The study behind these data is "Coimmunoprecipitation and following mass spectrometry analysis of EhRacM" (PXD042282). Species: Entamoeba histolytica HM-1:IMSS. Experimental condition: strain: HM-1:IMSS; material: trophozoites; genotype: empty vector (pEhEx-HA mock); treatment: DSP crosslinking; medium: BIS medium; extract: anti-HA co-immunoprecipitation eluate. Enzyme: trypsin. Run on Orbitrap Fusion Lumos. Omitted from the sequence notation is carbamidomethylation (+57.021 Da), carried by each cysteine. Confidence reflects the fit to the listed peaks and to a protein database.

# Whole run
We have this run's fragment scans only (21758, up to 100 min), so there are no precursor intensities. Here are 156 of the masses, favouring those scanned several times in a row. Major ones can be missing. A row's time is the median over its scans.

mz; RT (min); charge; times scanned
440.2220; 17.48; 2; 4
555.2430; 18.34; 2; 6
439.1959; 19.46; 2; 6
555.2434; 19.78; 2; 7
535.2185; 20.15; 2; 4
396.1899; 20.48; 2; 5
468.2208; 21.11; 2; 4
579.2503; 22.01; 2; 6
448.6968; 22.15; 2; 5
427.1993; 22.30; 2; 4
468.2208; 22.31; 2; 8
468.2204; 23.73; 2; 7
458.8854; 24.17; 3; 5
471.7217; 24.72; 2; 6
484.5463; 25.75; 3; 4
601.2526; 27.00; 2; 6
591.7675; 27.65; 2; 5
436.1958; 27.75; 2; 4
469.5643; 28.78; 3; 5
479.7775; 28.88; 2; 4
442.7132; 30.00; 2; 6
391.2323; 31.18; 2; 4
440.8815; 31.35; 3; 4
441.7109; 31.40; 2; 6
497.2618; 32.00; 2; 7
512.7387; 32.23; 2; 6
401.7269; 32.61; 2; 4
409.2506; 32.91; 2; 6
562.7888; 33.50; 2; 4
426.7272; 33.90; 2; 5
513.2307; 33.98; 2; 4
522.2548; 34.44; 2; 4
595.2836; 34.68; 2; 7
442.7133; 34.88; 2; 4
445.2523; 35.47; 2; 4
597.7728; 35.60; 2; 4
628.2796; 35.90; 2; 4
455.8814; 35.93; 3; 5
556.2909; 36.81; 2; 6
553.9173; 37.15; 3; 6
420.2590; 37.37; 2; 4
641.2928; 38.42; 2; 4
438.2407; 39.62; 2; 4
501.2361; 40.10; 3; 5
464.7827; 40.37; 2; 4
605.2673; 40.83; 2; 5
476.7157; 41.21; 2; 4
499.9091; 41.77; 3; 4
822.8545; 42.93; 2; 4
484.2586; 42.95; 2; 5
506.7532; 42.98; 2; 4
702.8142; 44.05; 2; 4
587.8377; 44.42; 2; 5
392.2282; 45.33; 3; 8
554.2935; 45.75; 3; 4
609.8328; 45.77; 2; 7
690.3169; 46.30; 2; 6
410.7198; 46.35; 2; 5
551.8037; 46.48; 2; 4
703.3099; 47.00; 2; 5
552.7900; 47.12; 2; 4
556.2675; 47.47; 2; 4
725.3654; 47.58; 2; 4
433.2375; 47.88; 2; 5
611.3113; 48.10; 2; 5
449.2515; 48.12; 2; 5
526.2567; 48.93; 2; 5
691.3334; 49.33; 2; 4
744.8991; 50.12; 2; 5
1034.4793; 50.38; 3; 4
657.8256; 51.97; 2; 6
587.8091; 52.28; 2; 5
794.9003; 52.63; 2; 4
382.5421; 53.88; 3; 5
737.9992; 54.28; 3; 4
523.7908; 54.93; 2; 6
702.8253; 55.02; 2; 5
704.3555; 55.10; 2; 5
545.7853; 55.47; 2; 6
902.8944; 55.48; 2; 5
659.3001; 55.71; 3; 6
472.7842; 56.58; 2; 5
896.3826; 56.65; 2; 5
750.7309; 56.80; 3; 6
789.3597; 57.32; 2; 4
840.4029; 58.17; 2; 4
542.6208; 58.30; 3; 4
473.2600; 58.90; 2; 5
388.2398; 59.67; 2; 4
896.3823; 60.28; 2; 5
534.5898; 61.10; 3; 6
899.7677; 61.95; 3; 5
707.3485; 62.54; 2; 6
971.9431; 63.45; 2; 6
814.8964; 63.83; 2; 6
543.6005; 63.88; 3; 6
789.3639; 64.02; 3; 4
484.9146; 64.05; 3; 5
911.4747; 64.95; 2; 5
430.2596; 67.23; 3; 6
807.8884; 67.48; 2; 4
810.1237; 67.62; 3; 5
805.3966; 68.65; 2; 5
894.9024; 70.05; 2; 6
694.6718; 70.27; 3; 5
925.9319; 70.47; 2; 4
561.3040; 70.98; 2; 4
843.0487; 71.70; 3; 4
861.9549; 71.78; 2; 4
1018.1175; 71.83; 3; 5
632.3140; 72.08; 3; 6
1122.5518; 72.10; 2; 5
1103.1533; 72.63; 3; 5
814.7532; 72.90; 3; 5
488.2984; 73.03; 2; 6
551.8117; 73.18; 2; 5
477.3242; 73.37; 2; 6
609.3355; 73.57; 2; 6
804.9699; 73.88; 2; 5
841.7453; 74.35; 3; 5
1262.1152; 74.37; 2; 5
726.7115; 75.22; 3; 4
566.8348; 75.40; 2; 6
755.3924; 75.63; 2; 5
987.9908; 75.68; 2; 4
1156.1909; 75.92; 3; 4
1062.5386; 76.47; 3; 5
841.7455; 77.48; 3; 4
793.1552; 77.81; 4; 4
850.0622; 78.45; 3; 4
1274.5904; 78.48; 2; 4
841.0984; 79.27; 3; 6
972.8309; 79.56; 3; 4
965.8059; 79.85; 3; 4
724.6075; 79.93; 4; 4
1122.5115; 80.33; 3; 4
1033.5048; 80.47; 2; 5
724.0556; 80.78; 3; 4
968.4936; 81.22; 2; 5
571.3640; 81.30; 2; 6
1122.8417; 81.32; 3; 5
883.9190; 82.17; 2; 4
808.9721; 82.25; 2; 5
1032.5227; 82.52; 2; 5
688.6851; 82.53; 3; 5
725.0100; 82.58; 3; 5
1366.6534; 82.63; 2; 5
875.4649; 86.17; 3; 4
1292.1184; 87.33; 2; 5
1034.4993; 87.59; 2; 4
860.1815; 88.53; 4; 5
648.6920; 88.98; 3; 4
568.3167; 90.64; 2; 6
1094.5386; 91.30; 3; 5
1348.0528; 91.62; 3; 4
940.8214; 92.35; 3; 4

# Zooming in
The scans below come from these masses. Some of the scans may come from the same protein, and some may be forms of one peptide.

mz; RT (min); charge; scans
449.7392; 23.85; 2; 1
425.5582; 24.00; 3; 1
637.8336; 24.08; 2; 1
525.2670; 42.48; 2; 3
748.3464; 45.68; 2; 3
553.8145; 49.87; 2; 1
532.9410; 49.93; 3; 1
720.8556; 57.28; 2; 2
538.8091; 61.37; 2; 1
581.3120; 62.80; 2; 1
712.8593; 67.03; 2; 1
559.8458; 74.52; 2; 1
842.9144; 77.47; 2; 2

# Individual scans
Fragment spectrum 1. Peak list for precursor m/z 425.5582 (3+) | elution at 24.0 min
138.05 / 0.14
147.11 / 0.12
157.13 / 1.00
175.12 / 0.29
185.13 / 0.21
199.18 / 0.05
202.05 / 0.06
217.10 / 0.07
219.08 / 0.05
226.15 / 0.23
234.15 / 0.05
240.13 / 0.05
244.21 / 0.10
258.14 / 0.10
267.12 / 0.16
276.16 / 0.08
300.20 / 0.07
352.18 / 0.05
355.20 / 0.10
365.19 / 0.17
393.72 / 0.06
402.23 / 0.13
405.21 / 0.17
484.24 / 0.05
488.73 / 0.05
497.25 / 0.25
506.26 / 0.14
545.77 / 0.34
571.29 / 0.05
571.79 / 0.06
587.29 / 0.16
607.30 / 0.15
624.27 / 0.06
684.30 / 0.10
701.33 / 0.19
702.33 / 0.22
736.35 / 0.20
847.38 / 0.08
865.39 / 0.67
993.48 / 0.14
Peak annotations:
157.13: a2
175.12: y1
185.13: b2
226.15: PK internal
240.13: KE-H2O internal
258.14: KE internal
355.20: PKE internal
405.21: y3
484.24: PKEE internal
488.73: y8-NH3++
497.25: y8++
506.26: y4
545.77: y9++
607.30: y5
736.35: y6
847.38: y7-H2O
865.39: y7
993.48: y8
Possible identities:
1) ALPKEETTTER (confidence 99%)
Protein: Enhancer binding protein-1 (EHI_121780, C4M5C4)

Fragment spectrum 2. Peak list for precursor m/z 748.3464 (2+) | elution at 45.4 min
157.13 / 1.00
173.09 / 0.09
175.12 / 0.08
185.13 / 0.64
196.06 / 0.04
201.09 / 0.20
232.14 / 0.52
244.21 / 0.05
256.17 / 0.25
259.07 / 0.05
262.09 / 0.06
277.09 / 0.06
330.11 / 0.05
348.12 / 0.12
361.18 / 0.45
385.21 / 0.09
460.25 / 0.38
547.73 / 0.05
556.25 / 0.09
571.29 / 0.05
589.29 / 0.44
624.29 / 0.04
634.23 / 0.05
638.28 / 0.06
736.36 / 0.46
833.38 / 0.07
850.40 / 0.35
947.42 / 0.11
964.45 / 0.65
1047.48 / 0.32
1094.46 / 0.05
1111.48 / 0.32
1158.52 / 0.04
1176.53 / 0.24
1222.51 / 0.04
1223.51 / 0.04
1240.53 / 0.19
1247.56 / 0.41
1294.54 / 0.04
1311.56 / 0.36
Peak annotations:
157.13: a2
173.09: AE-CO internal
175.12: y1
185.13: b2
201.09: AE internal
232.14: y2
256.17: b3
259.07: EM(+15.99)-H2O internal
262.09: M(+15.99)N internal
277.09: EM(+15.99) internal
330.11: AEM(+15.99)-H2O internal
348.12: AEM(+15.99) internal
361.18: y3
385.21: b4
460.25: y4
547.73: y9-NH3++
556.25: y9++
571.29: y5-H2O
589.29: y5
736.36: y6
833.38: y7-NH3
850.40: y7
947.42: y8-NH3
964.45: y8
1047.48: y9-CH4SO
1094.46: y9-NH3
1111.48: y9
1176.53: y10-CH4SO
1222.51: y10-H2O
1223.51: y10-H2O M+1
1240.53: y10
1247.56: y11-CH4SO
1294.54: y11-NH3
1311.56: y11
Possible identities:
1) AIAEM(+15.99)NNFEVEGR (confidence 99%)
Protein: Enhancer binding protein-1 (EHI_121780, C4M5C4)

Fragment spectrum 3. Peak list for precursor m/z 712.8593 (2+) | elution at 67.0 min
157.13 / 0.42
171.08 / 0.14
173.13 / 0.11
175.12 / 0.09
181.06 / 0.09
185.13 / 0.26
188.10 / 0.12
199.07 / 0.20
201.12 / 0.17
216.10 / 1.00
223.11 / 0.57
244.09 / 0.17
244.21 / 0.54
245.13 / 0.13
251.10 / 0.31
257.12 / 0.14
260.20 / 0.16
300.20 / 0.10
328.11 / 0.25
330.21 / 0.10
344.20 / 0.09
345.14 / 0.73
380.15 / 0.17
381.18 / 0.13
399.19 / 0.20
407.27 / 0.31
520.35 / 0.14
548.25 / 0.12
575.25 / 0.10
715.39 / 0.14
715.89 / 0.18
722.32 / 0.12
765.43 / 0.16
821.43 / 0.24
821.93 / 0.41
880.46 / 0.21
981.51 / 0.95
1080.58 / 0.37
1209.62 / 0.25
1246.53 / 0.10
Peak annotations:
173.13: VT-CO internal
188.10: a2
199.07: b2-NH3
201.12: VT internal
216.10: b2
244.09: NE internal
260.20: y2
328.11: b3-NH3
345.14: b3
407.27: y3
520.35: y4
765.43: y6
880.46: y7
981.51: y8
1080.58: y9
1209.62: y10
Possible identities:
1) TNEVTDNMLFIK (confidence 99%)
Protein: Enhancer binding protein-1 (EHI_121780, C4M5C4)

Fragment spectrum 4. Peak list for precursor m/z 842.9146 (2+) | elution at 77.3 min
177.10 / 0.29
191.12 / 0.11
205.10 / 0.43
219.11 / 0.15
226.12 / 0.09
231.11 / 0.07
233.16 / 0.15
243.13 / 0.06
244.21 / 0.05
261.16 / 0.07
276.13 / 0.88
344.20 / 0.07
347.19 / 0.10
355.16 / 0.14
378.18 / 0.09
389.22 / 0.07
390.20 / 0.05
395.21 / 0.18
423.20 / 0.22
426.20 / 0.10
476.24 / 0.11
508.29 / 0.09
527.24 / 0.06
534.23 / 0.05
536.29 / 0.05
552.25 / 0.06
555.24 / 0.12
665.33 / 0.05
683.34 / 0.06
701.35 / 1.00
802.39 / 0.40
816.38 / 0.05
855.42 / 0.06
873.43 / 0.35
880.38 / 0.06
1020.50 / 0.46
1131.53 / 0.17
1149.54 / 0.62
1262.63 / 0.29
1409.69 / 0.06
Peak annotations:
177.10: a2
191.12: FA-CO internal
205.10: b2
219.11: FA internal
226.12: PQ internal
233.16: FI-CO internal
243.13: IE internal
261.16: FI internal
276.13: b3
347.19: y3
355.16: PQE internal
390.20: FIE internal
395.21: a4
423.20: b4
426.20: PQEA internal
476.24: y4
508.29: a5
536.29: b5
555.24: PQEAE internal
665.33: b6
683.34: y6-H2O
701.35: y6
802.39: y7
855.42: y8-H2O
873.43: y8
1020.50: y9
1131.53: y10-H2O
1149.54: y10
1262.63: y11
Possible identities:
1) GFAFIEFATPQEAEK (confidence 99%)
Protein: Enhancer binding protein-1 (EHI_121780, C4M5C4)

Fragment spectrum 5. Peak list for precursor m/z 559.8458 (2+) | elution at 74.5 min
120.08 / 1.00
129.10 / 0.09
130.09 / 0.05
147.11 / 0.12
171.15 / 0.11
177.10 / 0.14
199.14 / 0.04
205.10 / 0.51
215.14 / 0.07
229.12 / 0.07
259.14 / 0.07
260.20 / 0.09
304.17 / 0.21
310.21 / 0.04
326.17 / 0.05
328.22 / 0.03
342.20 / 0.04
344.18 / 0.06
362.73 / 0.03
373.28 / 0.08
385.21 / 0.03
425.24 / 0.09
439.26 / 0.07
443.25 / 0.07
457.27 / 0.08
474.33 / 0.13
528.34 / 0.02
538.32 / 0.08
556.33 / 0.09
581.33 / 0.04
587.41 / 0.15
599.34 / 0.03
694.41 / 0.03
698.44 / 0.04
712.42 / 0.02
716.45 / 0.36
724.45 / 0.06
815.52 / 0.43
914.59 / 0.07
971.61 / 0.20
Peak annotations:
120.08: imm F
129.10: y1-H2O
130.09: y1-NH3
147.11: y1
171.15: VV-CO internal
177.10: a2
199.14: VV internal
205.10: b2
215.14: IT internal
229.12: VE internal
260.20: y2
304.17: b3
310.21: ITL-H2O internal
326.17: EIT-H2O internal
328.22: ITL internal
342.20: VEI internal
344.18: EIT internal
373.28: y3
385.21: GVVE internal
443.25: VEIT internal
457.27: EITL internal
474.33: y4
587.41: y5
698.44: y6-H2O
716.45: y6
815.52: y7
914.59: y8
971.61: y9
Possible identities:
1) FGVVEITLIK (confidence 99%)
Protein: Enhancer binding protein-1 (EHI_121780, C4M5C4)

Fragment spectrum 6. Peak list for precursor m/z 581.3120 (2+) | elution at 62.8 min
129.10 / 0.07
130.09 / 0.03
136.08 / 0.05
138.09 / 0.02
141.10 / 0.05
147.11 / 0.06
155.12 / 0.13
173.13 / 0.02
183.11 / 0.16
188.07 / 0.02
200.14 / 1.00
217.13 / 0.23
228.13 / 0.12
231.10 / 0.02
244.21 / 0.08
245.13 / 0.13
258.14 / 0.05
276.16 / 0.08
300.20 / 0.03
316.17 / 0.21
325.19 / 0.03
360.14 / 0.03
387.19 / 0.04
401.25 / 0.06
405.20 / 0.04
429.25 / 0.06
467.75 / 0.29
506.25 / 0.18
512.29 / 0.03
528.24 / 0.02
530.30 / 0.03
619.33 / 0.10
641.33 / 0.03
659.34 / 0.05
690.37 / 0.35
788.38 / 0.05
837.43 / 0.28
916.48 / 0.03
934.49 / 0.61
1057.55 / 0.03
Peak annotations:
129.10: y1-H2O
130.09: y1-NH3
147.11: y1
200.14: a2
217.13: PF-CO internal
228.13: b2
231.10: TE internal
245.13: PF internal
258.14: y2-H2O
276.16: y2
316.17: PFA internal
325.19: b3
360.14: TEE internal
387.19: y3-H2O
405.20: y3
429.25: LPFA internal
467.75: y8++
506.25: y4
530.30: PFAIT internal
619.33: y5
659.34: PFAITE internal
690.37: y6
837.43: y7
916.48: y8-H2O
934.49: y8
Possible identities:
1) NLPFAITEEK (confidence 99%)
Protein: Enhancer binding protein-1 (EHI_121780, C4M5C4)

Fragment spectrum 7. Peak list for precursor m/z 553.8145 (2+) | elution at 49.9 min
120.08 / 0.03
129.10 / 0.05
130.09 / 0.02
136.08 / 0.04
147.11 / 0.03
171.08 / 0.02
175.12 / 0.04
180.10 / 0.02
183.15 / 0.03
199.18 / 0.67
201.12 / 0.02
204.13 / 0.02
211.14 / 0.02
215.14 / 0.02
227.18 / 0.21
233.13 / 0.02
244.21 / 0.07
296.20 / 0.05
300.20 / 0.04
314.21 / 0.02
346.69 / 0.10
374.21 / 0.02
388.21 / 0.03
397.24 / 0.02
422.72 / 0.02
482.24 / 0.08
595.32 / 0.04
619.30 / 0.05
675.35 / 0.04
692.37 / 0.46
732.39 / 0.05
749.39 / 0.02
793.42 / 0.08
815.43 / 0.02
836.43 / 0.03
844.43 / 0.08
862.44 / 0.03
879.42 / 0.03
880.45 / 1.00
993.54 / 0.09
Peak annotations:
136.08: imm Y
175.12: y1
183.15: PI-CO internal
199.18: a2
201.12: IS internal
211.14: PI internal
227.18: b2
296.20: b3-H2O
314.21: b3
346.69: y6++
388.21: y7-H2O++
397.24: b4-H2O
482.24: y4
595.32: y5
675.35: y6-NH3
692.37: y6
793.42: y7
862.44: y8-H2O
880.45: y8
993.54: y9
Possible identities:
1) IISTPIGYSR (confidence 99%)
Protein: Enhancer binding protein-1 (EHI_121780, C4M5C4)
Another precursor seems to contribute: ILM(+15.99)IGDSGVGK, charge 2, m/z 553.30; its peaks: y1 147.11, y2 204.13, b3 374.21, y7 619.30, y8 732.39, y9 879.42

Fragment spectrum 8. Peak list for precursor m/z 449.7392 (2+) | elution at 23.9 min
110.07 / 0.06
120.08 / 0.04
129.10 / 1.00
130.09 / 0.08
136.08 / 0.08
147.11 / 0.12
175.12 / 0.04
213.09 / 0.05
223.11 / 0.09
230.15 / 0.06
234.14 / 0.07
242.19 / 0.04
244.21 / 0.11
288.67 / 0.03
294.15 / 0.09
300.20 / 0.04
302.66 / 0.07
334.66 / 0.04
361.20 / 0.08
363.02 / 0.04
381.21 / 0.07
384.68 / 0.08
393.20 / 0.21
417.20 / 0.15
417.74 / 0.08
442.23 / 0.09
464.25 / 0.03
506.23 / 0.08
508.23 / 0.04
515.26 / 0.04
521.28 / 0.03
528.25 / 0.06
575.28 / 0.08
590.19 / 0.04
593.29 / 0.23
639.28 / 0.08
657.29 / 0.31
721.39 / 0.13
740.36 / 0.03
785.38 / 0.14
Peak annotations:
120.08: imm F
129.10: y1-H2O
130.09: y1-NH3
147.11: y1
234.14: y2
242.19: b2
361.20: y6-CH4SO++
381.21: y3
384.68: y6-NH3++
393.20: y6++
417.74: prec-CH4SO++
464.25: y4-CH4SO
528.25: y4
593.29: y5-CH4SO
639.28: y5-H2O
657.29: y5
721.39: y6-CH4SO
785.38: y6
Possible identities:
1) LKEM(+15.99)FSK (confidence 99%)
Protein: Enhancer binding protein-1 (EHI_121780, C4M5C4)

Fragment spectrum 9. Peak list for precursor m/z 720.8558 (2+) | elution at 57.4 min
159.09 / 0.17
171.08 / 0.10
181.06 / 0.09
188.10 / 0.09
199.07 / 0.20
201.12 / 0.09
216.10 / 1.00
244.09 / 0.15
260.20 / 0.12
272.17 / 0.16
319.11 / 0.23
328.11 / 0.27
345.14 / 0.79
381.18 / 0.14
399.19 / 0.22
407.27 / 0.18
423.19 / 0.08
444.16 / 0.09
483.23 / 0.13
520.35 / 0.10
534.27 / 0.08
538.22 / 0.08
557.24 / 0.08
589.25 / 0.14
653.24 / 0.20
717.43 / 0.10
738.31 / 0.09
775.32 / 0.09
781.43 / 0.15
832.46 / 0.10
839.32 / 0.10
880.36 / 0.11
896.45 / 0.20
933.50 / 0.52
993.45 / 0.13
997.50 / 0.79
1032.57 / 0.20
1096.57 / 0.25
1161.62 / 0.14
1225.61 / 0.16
Compared with scan 3, this peptide measures about 15.99 Da heavier. The peaks in common include that scan's b2, b3, y2, y3 and y4. Moved by the same mass: scan 3's y6 to 781.43, y7 to 896.45, y8 to 997.50, y9 to 1096.57, y10 to 1225.61.
Peak annotations:
188.10: a2
199.07: b2-NH3
201.12: VT internal
216.10: b2
244.09: NE internal
260.20: y2
328.11: b3-NH3
345.14: b3
407.27: y3
520.35: y4
717.43: y6-CH4SO
781.43: y6
832.46: y7-CH4SO
896.45: y7
933.50: y8-CH4SO
997.50: y8
1032.57: y9-CH4SO
1096.57: y9
1161.62: y10-CH4SO
1225.61: y10
Possible identities:
1) TNEVTDNM(+15.99)LFIK (confidence 99%)
Protein: Enhancer binding protein-1 (EHI_121780, C4M5C4)

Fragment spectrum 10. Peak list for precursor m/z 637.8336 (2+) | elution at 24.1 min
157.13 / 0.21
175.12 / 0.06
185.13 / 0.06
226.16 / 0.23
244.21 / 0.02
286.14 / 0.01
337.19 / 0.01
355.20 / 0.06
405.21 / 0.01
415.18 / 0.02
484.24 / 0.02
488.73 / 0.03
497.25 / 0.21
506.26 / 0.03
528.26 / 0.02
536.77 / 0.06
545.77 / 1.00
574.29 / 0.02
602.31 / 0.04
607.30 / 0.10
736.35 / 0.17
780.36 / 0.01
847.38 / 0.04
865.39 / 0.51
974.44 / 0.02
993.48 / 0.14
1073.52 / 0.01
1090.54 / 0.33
The same neutral mass as scan 1, in a different charge state and at about the same time. Shared peaks include scan 1's y3, y4, y5, y6, y7, y8, y8++ and y9++.
Peak annotations:
157.13: a2
175.12: y1
185.13: b2
226.16: PK internal
337.19: PKE-H2O internal
355.20: PKE internal
405.21: y3
484.24: PKEE internal
488.73: y8-NH3++
497.25: y8++
506.26: y4
536.77: y9-H2O++
545.77: y9++
602.31: y10++
607.30: y5
736.35: y6
847.38: y7-H2O
865.39: y7
993.48: y8
1073.52: y9-NH3
1090.54: y9
Possible identities:
1) ALPKEETTTER (confidence 99%)
Protein: Enhancer binding protein-1 (EHI_121780, C4M5C4)

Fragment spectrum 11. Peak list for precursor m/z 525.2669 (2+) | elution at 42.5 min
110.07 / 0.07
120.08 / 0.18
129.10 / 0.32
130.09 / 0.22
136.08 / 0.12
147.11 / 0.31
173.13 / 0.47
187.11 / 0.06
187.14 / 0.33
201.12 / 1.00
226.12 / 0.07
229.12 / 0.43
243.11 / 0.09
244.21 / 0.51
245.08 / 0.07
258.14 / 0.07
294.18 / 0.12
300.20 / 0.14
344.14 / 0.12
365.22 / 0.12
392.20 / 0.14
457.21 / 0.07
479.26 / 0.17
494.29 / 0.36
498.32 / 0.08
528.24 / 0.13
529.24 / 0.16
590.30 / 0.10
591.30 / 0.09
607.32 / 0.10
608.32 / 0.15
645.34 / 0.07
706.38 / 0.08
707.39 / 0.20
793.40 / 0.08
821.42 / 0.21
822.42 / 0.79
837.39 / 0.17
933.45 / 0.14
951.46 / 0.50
Peak annotations:
120.08: imm F
129.10: y1-H2O
130.09: y1-NH3
147.11: y1
201.12: a2
229.12: b2
294.18: y2
344.14: b3
365.22: y3
457.21: DVQN internal
479.26: y4
607.32: y5
706.38: y6
821.42: y7
Possible identities:
1) VEDVQNAFK (confidence 99%)
Protein: Enhancer binding protein-1 (EHI_121780, C4M5C4)

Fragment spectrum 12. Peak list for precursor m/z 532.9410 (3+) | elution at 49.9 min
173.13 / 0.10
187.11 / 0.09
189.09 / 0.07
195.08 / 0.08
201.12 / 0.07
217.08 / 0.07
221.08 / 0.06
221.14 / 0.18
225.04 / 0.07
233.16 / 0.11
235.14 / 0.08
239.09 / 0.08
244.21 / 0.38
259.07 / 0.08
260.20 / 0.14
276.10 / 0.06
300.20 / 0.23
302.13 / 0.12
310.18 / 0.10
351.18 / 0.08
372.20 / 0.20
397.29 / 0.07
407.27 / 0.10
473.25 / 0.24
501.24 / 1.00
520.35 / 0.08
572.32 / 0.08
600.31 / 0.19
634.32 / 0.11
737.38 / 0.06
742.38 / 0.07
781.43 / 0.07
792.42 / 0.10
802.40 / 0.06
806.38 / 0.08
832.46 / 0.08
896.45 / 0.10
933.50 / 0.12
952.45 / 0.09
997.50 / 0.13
Compared with scan 9, this peptide measures about 156.10 Da heavier. Recurring here: that scan's y2, y3, y4, y6, y7 and y8. Shifted by that mass: that scan's b2 to 372.20 (b3 here), b3 to 501.24 (b4 here).
Peak annotations:
260.20: y2
351.18: b6++
372.20: b3
407.27: y3
473.25: a4
501.24: b4
520.35: y4
572.32: a5
600.31: b5
781.43: y6
832.46: y7-CH4SO
896.45: y7
933.50: y8-CH4SO
997.50: y8
Possible identities:
1) RTNEVTDNM(+15.99)LFIK (confidence 99%)
Protein: Enhancer binding protein-1 (EHI_121780, C4M5C4)

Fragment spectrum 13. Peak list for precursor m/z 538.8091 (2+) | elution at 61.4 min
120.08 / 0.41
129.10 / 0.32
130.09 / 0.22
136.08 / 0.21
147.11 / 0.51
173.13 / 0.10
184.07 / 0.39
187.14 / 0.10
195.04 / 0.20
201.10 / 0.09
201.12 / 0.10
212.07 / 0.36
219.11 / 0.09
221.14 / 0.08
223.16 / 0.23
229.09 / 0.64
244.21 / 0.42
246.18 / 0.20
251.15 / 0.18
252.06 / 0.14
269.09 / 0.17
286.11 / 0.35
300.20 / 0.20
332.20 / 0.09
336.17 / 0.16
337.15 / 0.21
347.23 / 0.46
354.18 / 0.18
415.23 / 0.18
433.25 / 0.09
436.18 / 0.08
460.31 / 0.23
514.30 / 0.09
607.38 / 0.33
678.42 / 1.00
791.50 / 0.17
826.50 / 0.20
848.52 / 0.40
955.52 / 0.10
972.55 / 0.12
Peak annotations:
120.08: imm F
129.10: y1-H2O
130.09: y1-NH3
147.11: y1
173.13: TV-CO internal
201.10: a2
201.12: TV internal
212.07: b2-NH3
219.11: AF internal
229.09: b2
246.18: y2
269.09: b3-NH3
286.11: b3
332.20: IAF internal
347.23: y3
433.25: AFIT internal
460.31: y4
607.38: y5
678.42: y6
791.50: y7
848.52: y8
Possible identities:
1) NNGIAFITVK (confidence 99%)
Protein: Enhancer binding protein-1 (EHI_121780, C4M5C4)

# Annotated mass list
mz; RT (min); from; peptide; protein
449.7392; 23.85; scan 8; LKEM(+15.99)FSK; Enhancer binding protein-1 (C4M5C4)
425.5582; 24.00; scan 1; ALPKEETTTER; Enhancer binding protein-1 (C4M5C4)
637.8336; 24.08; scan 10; ALPKEETTTER; Enhancer binding protein-1 (C4M5C4)
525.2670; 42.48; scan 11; VEDVQNAFK; Enhancer binding protein-1 (C4M5C4)
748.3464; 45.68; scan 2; AIAEM(+15.99)NNFEVEGR; Enhancer binding protein-1 (C4M5C4)
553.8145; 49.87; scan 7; IISTPIGYSR; Enhancer binding protein-1 (C4M5C4)
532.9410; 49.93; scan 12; RTNEVTDNM(+15.99)LFIK; Enhancer binding protein-1 (C4M5C4)
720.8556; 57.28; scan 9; TNEVTDNM(+15.99)LFIK; Enhancer binding protein-1 (C4M5C4)
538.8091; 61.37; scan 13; NNGIAFITVK; Enhancer binding protein-1 (C4M5C4)
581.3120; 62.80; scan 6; NLPFAITEEK; Enhancer binding protein-1 (C4M5C4)
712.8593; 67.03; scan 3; TNEVTDNMLFIK; Enhancer binding protein-1 (C4M5C4)
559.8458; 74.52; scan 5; FGVVEITLIK; Enhancer binding protein-1 (C4M5C4)
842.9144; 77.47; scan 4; GFAFIEFATPQEAEK; Enhancer binding protein-1 (C4M5C4)

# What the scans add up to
- Scans 1, 2, 3, 4, 5, 6, 7, 8, 9, 10, 11, 12 and 13: 11 peptides of Enhancer binding protein-1 (EHI_121780, C4M5C4). These scans cover residues 15-23, 32-56, 75-85, 106-145, 156-165 and 173-185 of its 306 residues.